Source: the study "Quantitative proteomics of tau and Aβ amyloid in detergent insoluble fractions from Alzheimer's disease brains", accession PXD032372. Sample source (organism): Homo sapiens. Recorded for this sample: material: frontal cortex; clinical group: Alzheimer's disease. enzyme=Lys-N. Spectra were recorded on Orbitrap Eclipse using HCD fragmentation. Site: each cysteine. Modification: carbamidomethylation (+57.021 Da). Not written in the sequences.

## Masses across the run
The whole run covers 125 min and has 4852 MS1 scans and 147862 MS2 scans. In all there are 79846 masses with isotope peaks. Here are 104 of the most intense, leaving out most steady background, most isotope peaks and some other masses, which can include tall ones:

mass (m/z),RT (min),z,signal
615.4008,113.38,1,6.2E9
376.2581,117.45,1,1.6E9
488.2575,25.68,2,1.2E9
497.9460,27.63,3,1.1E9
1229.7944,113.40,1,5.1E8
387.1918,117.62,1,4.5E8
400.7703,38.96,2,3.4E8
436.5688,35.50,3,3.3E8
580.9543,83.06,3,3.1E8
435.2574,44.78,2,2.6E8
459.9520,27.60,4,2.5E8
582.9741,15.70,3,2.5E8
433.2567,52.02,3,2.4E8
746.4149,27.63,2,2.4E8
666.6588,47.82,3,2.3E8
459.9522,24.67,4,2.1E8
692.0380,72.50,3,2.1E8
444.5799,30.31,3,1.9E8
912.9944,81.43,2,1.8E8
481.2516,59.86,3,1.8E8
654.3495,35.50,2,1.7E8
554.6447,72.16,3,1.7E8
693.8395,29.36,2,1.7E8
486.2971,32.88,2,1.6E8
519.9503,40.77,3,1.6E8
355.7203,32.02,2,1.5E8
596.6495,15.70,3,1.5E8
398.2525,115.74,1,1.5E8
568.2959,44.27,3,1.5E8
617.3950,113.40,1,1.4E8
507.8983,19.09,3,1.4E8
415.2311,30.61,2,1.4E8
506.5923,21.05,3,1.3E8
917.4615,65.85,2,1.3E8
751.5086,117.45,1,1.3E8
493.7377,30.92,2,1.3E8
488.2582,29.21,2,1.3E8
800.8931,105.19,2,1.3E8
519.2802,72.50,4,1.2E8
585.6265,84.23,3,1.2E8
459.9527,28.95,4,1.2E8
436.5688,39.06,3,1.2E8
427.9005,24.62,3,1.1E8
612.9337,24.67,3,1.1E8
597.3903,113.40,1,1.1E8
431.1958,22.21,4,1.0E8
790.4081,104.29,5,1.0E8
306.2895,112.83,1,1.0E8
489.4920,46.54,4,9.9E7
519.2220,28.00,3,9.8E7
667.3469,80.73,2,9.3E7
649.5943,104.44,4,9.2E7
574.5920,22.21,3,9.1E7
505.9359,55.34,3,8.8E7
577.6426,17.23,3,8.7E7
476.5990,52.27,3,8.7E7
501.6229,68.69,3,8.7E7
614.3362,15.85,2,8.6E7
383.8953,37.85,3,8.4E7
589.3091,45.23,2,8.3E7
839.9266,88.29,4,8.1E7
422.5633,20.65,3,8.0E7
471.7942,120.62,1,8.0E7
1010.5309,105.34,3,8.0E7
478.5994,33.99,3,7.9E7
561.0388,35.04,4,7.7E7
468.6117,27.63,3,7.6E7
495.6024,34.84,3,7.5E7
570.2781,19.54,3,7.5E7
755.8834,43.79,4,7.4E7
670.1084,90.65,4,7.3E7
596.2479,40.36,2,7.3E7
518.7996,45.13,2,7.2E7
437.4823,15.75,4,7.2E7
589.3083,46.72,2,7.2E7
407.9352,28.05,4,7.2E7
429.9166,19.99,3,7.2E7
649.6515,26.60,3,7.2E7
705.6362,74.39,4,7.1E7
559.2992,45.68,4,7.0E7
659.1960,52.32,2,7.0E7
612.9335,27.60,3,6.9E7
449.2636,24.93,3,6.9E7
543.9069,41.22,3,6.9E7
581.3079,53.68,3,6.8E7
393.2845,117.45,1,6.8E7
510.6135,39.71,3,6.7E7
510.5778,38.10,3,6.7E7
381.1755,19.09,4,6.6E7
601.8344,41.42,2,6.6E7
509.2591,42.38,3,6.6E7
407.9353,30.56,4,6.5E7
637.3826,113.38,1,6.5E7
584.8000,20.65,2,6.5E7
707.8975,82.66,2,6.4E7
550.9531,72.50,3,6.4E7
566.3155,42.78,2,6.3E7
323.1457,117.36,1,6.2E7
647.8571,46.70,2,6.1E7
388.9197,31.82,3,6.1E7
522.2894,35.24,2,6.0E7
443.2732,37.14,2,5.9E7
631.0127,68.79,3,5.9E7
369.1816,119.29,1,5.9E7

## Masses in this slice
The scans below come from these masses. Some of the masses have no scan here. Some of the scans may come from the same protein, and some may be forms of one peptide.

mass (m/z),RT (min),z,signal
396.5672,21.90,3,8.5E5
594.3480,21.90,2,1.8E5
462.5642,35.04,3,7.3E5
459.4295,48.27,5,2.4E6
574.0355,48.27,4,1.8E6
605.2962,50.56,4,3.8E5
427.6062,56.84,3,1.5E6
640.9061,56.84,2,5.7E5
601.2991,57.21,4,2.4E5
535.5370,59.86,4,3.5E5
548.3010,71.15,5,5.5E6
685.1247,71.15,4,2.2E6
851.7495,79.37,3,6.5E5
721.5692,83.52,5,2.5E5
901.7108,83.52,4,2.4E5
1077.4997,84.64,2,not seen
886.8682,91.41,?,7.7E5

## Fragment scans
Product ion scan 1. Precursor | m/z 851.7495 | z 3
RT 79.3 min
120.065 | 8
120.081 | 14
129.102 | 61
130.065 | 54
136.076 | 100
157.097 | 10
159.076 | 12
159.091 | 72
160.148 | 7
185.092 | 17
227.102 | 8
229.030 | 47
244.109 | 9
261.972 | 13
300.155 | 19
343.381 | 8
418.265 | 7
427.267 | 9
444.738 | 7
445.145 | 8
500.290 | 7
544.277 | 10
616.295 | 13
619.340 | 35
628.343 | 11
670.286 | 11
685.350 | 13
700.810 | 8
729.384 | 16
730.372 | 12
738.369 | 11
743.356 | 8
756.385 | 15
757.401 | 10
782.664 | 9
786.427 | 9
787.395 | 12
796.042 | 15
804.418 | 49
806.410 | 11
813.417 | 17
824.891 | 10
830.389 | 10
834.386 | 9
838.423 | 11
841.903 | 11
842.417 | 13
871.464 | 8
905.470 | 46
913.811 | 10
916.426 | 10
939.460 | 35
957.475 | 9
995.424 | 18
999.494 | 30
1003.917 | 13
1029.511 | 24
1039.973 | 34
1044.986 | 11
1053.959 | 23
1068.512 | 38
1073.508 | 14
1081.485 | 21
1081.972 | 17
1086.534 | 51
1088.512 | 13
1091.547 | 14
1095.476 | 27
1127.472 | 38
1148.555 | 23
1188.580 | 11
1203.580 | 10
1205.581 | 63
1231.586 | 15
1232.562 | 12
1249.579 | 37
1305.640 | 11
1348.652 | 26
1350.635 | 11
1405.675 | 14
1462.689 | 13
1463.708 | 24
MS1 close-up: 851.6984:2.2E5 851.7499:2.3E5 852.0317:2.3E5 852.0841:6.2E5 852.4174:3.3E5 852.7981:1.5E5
Proposed peptide: KGQIEEAGWSYVGGWTGQGGSKLGT
P(correct): 99%
Interpreted peaks: y1 120.065 | y4 418.265 | y7 619.340 | y9 804.418 | y10 905.470 | y11 1091.547 | y12 1148.555 | y13 1205.581 | b4 427.267 | b6 685.350 | b7 756.385 | b8 813.417 | b9 999.494 | b10 1086.534 | b11 1249.579 | b12 1348.652 | b13 1405.675 | b14 1462.689 | b15++ 824.891 | b21++ 1068.512 | y2-H2O 159.076 | y8-H2O 729.384 | y8-NH3 730.372 | y9-NH3 787.395 | y13-NH3 1188.580 | b7-H2O 738.369 | b11-H2O 1231.586 | b11-NH3 1232.562 | b11-H2O++ 616.295 | VG-CO internal 129.102 | VG internal 157.097 | GW internal 244.109 | immonium Y 136.076 | immonium W 159.091

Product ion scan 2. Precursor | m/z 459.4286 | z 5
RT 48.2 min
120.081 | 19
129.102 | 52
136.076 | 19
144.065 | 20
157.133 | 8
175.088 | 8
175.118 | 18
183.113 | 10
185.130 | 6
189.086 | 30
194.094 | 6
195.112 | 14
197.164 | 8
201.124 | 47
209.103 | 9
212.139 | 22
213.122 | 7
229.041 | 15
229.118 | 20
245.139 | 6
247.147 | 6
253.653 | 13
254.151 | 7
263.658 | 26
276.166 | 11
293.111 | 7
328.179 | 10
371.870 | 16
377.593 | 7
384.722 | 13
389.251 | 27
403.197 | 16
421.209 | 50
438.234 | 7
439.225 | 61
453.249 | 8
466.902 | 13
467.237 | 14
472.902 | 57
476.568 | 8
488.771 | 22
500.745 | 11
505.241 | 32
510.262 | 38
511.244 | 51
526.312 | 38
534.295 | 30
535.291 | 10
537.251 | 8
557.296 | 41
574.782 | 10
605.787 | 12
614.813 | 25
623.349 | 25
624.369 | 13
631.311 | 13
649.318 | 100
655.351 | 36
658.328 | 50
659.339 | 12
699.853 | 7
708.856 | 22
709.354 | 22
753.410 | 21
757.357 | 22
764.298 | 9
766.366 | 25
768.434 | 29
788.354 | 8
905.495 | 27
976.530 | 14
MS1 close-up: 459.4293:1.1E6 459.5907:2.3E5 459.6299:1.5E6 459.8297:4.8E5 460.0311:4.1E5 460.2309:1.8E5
Proposed peptide: KYEIDLDTSDHAHLEHITR
P(correct): 99%
Interpreted peaks: y1 175.118 | y2 276.166 | y3 389.251 | y4 526.312 | y4++ 263.658 | y5 655.351 | y5++ 328.179 | y6 768.434 | y6++ 384.722 | y7 905.495 | y7++ 453.249 | y8 976.530 | y8++ 488.771 | y9++ 557.296 | y9+++ 371.870 | y10++ 614.813 | y11++ 658.328 | y12++ 708.856 | y12+++ 472.902 | y13++ 766.366 | y13+++ 511.244 | b3 421.209 | b4 534.295 | b5 649.318 | y12-H2O++ 699.853 | y13-H2O++ 757.357 | b3-H2O 403.197 | b5-H2O 631.311 | TS internal 189.086 | ID-CO internal 201.124 | HA internal 209.103 | ID internal 229.118 | YE internal 293.111 | immonium Y 136.076 | y12++ 13C 709.354

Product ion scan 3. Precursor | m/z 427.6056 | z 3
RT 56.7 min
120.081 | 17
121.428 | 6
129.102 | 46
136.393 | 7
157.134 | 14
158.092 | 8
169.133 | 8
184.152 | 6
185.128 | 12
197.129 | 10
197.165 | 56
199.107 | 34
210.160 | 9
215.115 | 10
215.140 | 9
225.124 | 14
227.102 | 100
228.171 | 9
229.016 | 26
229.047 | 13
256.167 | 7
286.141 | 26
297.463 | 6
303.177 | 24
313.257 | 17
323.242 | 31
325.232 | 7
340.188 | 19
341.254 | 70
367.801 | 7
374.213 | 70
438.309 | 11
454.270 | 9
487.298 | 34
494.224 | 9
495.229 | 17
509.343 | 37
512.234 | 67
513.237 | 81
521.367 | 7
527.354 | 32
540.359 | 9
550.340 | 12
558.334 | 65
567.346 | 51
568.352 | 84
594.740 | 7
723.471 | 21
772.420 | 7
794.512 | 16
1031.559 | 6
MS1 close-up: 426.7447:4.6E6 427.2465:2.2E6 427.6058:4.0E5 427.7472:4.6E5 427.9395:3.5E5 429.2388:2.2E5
Proposed peptide: KALLTPVAIAAGR
P(correct): 90%
Interpreted peaks: y3 303.177 | y4 374.213 | y5 487.298 | y6 558.334 | b5 527.354 | b7 723.471 | b8 794.512 | y1-NH3 158.092 | y2-NH3 215.115 | b5-H2O 509.343 | AIA internal 256.167

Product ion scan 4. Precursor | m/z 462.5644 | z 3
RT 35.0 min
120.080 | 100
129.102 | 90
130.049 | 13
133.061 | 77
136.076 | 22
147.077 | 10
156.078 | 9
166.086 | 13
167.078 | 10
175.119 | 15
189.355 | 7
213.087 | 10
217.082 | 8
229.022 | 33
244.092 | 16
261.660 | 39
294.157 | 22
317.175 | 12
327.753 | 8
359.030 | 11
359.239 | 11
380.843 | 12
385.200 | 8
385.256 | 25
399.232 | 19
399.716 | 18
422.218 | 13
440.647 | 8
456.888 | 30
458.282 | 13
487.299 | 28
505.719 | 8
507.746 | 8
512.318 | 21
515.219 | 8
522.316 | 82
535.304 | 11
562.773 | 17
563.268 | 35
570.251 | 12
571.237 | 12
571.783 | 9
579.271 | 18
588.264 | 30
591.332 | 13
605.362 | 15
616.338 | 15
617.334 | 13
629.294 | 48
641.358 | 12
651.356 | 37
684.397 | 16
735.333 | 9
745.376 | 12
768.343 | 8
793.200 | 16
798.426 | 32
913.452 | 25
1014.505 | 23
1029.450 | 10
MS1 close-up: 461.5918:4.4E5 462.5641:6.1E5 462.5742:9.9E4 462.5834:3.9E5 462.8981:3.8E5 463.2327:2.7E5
Proposed peptide: KDQTDFEHRIP
P(correct): 99%
Interpreted peaks: y3 385.256 | y4 522.316 | y4++ 261.660 | y5 651.356 | y6 798.426 | y6++ 399.716 | y7 913.452 | y8 1014.505 | y9++ 571.783 | y10++ 629.294 | b5 588.264 | b6 735.333 | b9++ 579.271 | y5-H2O++ 317.175 | y9-H2O++ 562.773 | y9-NH3++ 563.268 | b5-H2O 570.251 | b5-NH3 571.237 | precursor-NH3+++ 456.888 | TD internal 217.082 | DQ internal 244.092 | immonium F 120.080
Likely interfering peptide: KQAALEEEQARL [z=3] - y3 359.239 | b4 399.232 | y4 487.299 | b5 512.318 | y5 616.338 | b6 641.358

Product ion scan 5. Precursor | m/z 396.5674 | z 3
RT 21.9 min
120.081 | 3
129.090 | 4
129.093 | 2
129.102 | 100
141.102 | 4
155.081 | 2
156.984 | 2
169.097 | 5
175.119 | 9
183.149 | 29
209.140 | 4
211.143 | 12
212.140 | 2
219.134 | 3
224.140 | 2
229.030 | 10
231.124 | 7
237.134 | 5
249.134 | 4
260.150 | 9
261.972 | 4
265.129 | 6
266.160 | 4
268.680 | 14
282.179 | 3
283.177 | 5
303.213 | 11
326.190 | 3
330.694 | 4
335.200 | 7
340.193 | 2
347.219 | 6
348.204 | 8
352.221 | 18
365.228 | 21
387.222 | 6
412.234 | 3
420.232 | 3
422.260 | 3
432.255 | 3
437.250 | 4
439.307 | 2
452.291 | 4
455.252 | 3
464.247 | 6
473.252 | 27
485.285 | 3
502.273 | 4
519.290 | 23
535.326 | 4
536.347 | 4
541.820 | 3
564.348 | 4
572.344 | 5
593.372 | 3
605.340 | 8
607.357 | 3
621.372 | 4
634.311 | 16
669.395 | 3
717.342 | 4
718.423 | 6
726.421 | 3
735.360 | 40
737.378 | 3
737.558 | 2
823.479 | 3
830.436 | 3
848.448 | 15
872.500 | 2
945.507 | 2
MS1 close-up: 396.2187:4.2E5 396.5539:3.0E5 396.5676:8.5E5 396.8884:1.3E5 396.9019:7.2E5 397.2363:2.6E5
Proposed peptide: KHVPGPGKPALS
P(correct): 99%
Interpreted peaks: y2 219.134 | y4 387.222 | y6 572.344 | y7 669.395 | y7++ 335.200 | y8 726.421 | y9 823.479 | y9++ 412.234 | b2 266.160 | b3 365.228 | b10++ 485.285 | b11++ 541.820 | y7-H2O++ 326.190 | b2-NH3 249.134 | b3-H2O 347.219 | b3-NH3 348.204 | b5-NH3 502.273

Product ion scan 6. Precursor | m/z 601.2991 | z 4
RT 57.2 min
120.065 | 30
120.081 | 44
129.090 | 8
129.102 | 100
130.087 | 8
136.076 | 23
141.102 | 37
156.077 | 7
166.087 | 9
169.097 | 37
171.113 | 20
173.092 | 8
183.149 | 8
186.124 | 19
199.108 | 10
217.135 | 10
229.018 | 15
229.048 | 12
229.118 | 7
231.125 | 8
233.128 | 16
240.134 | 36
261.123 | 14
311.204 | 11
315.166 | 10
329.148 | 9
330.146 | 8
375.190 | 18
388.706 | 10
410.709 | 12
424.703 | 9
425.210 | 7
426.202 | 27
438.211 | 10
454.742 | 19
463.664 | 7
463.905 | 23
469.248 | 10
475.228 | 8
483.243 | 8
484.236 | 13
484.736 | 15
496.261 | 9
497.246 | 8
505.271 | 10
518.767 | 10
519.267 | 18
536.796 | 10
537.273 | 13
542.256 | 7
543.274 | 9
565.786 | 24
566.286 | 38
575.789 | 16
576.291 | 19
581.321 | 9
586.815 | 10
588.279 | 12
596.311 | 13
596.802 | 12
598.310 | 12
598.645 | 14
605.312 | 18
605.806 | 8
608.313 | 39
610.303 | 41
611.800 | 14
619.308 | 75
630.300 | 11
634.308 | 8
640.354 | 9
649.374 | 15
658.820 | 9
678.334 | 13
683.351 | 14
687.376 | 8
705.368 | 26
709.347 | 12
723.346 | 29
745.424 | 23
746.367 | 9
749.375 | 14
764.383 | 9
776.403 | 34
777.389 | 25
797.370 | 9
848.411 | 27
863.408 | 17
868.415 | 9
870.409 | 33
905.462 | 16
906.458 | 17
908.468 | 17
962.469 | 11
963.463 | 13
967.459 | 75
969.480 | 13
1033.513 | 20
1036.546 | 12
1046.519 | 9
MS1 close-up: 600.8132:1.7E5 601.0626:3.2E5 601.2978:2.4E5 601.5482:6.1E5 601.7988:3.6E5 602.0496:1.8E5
Proposed peptide: KNVLGHMQQGGSPTPFDRNFAT
P(correct): 90%
Interpreted peaks: y1 120.065 | y5 608.313 | y6 723.346 | y7 870.409 | y8 967.459 | y8++ 484.236 | b6 649.374 | b6+++ 217.135 | b8 908.468 | b8++ 454.742 | b9 1036.546 | b9++ 518.767 | b11++ 575.789 | b12++ 619.308 | y2-H2O 173.092 | y8-H2O++ 475.228 | b12-H2O++ 610.303 | b13-H2O++ 658.820 | b14-H2O++ 709.347 | precursor-H2O++++ 596.802 | PFDRN internal 630.300 | immonium F 120.081 | y8++ 13C 484.736 | b11++ 13C 576.291

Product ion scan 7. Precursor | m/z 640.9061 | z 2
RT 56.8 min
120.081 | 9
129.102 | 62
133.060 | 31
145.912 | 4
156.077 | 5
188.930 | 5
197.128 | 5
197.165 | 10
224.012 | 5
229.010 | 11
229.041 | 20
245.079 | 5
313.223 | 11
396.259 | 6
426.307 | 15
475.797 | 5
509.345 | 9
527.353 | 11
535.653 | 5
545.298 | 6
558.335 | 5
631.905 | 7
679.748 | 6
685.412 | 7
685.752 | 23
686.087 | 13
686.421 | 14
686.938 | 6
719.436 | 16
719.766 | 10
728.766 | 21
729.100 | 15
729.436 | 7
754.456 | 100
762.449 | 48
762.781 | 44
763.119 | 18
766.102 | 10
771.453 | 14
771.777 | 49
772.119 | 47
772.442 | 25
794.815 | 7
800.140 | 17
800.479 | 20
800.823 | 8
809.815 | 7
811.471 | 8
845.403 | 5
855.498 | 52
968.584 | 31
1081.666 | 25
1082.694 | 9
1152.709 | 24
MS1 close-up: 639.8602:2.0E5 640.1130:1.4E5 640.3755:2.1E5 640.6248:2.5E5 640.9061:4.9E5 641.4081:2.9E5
Proposed peptide: KALLTPVAIAAGR
P(correct): 99%
Interpreted peaks: y6 558.335 | y8 754.456 | y9 855.498 | y10 968.584 | y11 1081.666 | y12 1152.709 | b3 313.223 | b4 426.307 | b5 527.353 | y10-H2O++ 475.797 | b5-H2O 509.345 | precursor-H2O++ 631.905

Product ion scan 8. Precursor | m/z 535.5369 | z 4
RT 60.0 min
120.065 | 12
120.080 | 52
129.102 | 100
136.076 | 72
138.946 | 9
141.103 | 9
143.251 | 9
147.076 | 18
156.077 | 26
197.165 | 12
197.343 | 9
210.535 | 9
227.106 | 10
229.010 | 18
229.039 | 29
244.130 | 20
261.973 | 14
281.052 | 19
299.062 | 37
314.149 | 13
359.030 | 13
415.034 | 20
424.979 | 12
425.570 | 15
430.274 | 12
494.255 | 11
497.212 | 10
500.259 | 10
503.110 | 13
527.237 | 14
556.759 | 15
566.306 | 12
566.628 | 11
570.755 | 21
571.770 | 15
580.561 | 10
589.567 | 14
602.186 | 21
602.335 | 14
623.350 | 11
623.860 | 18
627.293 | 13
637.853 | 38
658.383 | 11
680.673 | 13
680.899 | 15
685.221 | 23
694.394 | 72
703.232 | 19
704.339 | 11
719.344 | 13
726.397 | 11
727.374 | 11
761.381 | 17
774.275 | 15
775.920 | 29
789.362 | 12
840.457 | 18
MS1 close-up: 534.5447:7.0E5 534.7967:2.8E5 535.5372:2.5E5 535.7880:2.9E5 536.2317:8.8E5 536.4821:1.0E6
Proposed peptide: KRDAYVSRLNAIYQNNLT
P(correct): 90%
Interpreted peaks: y1 120.065 | b10++ 602.335 | b11++ 637.853 | b11+++ 425.570 | b12++ 694.394 | b13++ 775.920 | immonium Y 136.076

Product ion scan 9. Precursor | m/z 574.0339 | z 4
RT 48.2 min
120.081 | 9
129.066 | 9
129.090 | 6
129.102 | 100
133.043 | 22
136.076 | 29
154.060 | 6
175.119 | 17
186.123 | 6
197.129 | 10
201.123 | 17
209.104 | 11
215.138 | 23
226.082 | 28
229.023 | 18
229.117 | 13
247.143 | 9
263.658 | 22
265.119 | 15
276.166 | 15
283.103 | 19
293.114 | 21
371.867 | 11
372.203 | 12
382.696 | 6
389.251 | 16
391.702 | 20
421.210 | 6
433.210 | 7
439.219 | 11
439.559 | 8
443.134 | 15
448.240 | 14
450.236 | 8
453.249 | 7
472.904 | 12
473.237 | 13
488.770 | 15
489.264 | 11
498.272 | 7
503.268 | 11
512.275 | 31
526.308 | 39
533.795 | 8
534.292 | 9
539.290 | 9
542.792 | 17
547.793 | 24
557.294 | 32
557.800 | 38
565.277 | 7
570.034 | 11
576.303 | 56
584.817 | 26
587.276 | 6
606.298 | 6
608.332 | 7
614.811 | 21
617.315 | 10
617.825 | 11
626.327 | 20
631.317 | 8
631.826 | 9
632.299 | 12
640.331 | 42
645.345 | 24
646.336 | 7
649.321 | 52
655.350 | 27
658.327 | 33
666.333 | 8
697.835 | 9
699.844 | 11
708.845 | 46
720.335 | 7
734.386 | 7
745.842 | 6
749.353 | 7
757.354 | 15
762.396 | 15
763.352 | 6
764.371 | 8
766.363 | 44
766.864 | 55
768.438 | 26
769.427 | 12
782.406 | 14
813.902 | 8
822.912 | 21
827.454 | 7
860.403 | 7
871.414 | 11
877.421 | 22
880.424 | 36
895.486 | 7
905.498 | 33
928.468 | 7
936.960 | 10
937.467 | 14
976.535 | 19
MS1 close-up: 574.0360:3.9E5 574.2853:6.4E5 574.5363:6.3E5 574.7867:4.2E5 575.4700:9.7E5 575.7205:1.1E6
The same neutral mass as scan 2, at another charge and at about the same time. Shared peaks include that scan's y8++, y9++, y9+++, y10++, y11++, y12++, y12+++ and y13++.
Proposed peptide: KYEIDLDTSDHAHLEHITR
P(correct): 99%
Interpreted peaks: y1 175.119 | y2 276.166 | y3 389.251 | y4 526.308 | y4++ 263.658 | y5 655.350 | y6 768.438 | y7 905.498 | y7++ 453.249 | y8 976.535 | y8++ 488.770 | y9++ 557.294 | y9+++ 371.867 | y10++ 614.811 | y11++ 658.327 | y12++ 708.845 | y12+++ 472.904 | y13++ 766.363 | y14++ 822.912 | y15++ 880.424 | y15+++ 587.276 | y16++ 936.960 | b3 421.210 | b4 534.292 | b5 649.321 | b6 762.396 | b7 877.421 | b7++ 439.219 | b13++ 763.352 | y3-H2O++ 186.123 | y10-NH3++ 606.298 | y12-H2O++ 699.844 | y13-H2O++ 757.354 | y14-H2O++ 813.902 | y15-H2O++ 871.414 | b5-H2O 631.317 | b5-NH3 632.299 | b7-NH3 860.403 | IT-H2O internal 197.129 | ID-CO internal 201.123 | HA internal 209.104 | IT internal 215.138 | ID internal 229.117 | YE-CO internal 265.119 | YE internal 293.114 | immonium Y 136.076 | y9+++ 13C 372.203 | y12+++ 13C 473.237 | y9++ 13C 557.800 | y13++ 13C 766.864 | y16++ 13C 937.467

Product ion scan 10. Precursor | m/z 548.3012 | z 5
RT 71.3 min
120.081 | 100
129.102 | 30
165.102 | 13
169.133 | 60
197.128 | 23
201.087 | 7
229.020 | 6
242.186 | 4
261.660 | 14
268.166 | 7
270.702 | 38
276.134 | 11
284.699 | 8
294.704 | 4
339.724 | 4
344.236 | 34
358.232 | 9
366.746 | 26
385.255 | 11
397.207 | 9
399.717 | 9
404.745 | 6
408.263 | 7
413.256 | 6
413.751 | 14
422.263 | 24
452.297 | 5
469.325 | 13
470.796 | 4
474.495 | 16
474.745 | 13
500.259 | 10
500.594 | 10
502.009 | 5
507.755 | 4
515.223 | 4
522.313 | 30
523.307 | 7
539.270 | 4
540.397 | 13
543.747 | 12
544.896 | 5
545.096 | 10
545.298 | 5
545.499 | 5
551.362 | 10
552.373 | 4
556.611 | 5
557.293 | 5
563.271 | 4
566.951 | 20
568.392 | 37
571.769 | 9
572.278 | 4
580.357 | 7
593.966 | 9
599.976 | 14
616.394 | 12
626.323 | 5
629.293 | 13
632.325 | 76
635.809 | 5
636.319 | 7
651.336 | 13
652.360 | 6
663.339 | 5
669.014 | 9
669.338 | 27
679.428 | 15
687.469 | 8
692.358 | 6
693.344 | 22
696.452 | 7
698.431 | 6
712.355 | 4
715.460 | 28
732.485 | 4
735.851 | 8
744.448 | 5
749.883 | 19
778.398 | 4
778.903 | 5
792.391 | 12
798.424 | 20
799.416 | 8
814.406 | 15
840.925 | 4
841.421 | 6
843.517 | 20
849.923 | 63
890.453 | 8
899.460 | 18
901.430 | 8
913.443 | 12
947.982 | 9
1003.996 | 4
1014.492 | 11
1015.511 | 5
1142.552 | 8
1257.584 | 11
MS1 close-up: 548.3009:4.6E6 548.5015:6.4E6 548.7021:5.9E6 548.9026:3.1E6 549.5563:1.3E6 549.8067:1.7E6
Relative to scan 4, this peptide measures about 1351.80 Da heavier. Shared peaks include scan 4's y3, y4, y4++, y6, y6++, y7, y8 and y10++.
Proposed peptide: KRALVFQPVAELKDQTDFEHRIP
P(correct): 99%
Interpreted peaks: y3 385.255 | y4 522.313 | y4++ 261.660 | y6 798.424 | y6++ 399.717 | y7 913.443 | y8 1014.492 | y8++ 507.755 | y9 1142.552 | y10 1257.584 | y10++ 629.293 | y11++ 693.344 | y12++ 749.883 | y12+++ 500.259 | y13++ 814.406 | y14++ 849.923 | y14+++ 566.951 | y15++ 899.460 | y15+++ 599.976 | y16++ 947.982 | y16+++ 632.325 | b4 469.325 | b5 568.392 | b5++ 284.699 | b6 715.460 | b6++ 358.232 | b7 843.517 | b7++ 422.263 | y9-NH3++ 563.271 | y14-H2O++ 840.925 | y15-H2O++ 890.453 | b4-NH3 452.297 | b5-NH3 551.362 | b6-NH3 698.431 | b7-H2O++ 413.256 | b7-NH3++ 413.751 | a5 540.397 | a6 687.469 | precursor-NH3^5 544.896 | PV-CO internal 169.133 | PV internal 197.128 | AE internal 201.087 | LK internal 242.186 | PVA internal 268.166 | FQ internal 276.134 | PVAE internal 397.207 | immonium F 120.081 | y12+++ 13C 500.594 | precursor-NH3^5 13C 545.096 | precursor-NH3^5 13C2 545.298 | precursor-NH3^5 13C3 545.499 | y14-H2O++ 13C 841.421

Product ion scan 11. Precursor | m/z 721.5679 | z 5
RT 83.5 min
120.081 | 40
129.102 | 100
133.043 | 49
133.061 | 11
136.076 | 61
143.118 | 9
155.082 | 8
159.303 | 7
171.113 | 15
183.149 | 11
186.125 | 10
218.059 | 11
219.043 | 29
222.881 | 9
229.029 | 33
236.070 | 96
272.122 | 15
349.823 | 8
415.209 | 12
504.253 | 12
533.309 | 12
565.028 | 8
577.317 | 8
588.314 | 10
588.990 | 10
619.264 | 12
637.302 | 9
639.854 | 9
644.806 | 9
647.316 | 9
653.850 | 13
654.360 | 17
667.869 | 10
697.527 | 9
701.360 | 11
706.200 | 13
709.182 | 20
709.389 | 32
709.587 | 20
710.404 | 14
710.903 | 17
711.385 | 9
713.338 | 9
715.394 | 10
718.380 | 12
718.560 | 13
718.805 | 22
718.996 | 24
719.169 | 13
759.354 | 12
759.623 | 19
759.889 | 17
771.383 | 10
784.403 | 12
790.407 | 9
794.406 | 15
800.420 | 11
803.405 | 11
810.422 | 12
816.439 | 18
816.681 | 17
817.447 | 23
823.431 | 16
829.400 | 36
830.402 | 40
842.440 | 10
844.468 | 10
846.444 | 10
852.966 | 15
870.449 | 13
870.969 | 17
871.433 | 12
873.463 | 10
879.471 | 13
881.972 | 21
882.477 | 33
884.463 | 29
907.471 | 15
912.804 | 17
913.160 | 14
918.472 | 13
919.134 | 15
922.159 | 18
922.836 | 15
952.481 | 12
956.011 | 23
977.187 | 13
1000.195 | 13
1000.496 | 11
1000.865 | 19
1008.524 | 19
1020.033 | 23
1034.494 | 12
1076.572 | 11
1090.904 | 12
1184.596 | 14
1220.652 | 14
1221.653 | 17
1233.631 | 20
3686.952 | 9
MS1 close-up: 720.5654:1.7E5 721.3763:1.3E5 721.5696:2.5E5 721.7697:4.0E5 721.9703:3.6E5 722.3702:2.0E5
Proposed peptide: KLGIQTDDKGHIIVDEFQNTNVKGIYAVGDVCG
P(correct): 90%
Interpreted peaks: y2 236.070 | b12++ 653.850 | b13++ 710.404 | b15++ 817.447 | b16++ 881.972 | b16+++ 588.314 | b19++ 1076.572 | b22++ 1233.631 | b24+++ 884.463 | b25+++ 922.159 | b27+++ 1000.195 | y2-H2O 218.059 | y19-H2O++ 1034.494 | b16-NH3++ 873.463 | VGD internal 272.122 | immonium F 120.081 | immonium C(cam) 133.043 | immonium Y 136.076 | b13++ 13C 710.903 | b16++ 13C 882.477

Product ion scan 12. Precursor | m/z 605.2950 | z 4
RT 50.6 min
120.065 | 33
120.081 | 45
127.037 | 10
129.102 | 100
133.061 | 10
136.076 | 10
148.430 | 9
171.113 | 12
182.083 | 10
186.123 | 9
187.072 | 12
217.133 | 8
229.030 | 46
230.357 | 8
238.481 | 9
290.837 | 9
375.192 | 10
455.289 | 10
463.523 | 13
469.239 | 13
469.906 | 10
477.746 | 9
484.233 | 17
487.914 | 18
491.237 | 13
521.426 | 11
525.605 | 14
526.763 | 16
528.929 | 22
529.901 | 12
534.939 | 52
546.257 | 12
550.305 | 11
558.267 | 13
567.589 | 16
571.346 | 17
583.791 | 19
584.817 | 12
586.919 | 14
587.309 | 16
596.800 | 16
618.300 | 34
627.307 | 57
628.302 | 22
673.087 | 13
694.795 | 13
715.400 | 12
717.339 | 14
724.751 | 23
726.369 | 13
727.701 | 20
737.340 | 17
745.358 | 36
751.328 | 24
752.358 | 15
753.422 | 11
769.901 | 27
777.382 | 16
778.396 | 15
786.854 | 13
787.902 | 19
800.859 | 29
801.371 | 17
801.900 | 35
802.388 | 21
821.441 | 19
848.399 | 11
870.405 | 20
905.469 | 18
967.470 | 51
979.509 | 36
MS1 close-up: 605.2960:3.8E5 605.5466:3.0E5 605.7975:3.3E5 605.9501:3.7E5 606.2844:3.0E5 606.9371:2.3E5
Relative to scan 6, the neutral mass is about 15.98 Da heavier. The peaks in common include that scan's b6+++, y1, y7, y8 and y8++. Moved by the same mass, divided by the ion's charge: scan 6's b9++ to 526.763, b11++ to 583.791, b12++ to 627.307.
Proposed peptide: KNVLGHM(ox)QQGGSPTPFDRNFAT
P(correct): 90%
Interpreted peaks: y1 120.065 | y7 870.405 | y8 967.470 | y8++ 484.233 | b4 455.289 | b6+++ 217.133 | b9++ 526.763 | b11++ 583.791 | b12++ 627.307 | b14++ 726.369 | b7-H2O 778.396 | b12-H2O++ 618.300 | b14-H2O++ 717.339 | immonium F 120.081

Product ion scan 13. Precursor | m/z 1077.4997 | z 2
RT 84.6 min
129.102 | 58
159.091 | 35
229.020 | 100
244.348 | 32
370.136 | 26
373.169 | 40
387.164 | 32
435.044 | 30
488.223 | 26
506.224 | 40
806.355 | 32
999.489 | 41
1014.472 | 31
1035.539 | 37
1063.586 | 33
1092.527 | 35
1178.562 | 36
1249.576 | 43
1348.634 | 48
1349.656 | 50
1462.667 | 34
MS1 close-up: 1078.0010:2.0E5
Relative to scan 1, the neutral mass is about 399.24 Da lighter. Recurring here: that scan's b9, b11, b12 and b14. Moved by the same mass: that scan's y10 to 506.224 (y6 here), y13 to 806.355 (y9 here).
Proposed peptide: KGQIEEAGWSYVGGWTGQGGS
P(correct): 90%
Interpreted peaks: y6 506.224 | y9 806.355 | b9 999.489 | b11 1249.576 | b12 1348.634 | b14 1462.667 | y5-H2O 387.164 | immonium W 159.091

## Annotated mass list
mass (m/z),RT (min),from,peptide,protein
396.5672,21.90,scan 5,KHVPGPGKPALS,AMER2
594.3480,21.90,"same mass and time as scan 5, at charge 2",KHVPGPGKPALS,AMER2
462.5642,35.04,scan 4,KDQTDFEHRIP,PFKM
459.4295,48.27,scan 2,KYEIDLDTSDHAHLEHITR,PFKM
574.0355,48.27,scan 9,KYEIDLDTSDHAHLEHITR,PFKM
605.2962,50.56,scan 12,KNVLGHM(ox)QQGGSPTPFDRNFAT,PFKM
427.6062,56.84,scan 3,KALLTPVAIAAGR,GSR
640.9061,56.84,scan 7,KALLTPVAIAAGR,GSR
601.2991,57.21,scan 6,KNVLGHMQQGGSPTPFDRNFAT,PFKM
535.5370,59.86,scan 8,KRDAYVSRLNAIYQNNLT,GSR
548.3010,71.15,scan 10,KRALVFQPVAELKDQTDFEHRIP,PFKM
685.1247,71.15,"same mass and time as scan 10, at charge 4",KRALVFQPVAELKDQTDFEHRIP,PFKM
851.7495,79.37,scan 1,KGQIEEAGWSYVGGWTGQGGSKLGT,PFKM
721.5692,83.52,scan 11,KLGIQTDDKGHIIVDEFQNTNVKGIYAVGDVCG,GSR
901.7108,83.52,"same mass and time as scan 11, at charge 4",KLGIQTDDKGHIIVDEFQNTNVKGIYAVGDVCG,GSR
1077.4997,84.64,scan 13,KGQIEEAGWSYVGGWTGQGGS,PFKM
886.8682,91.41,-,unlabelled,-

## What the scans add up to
- Scans 1, 2, 4, 6, 9, 10, 12 and 13: 6 peptides of ATP-dependent 6-phosphofructokinase, muscle type (PFKM, P08237). These scans cover residues 445-469, 656-677, 715-737 and 754-772 of its 780 residues.
- Scans 3, 7, 8 and 11: 3 peptides of Glutathione reductase, mitochondrial (GSR, P00390). These scans cover residues 146-163 and 346-391 of its 522 residues.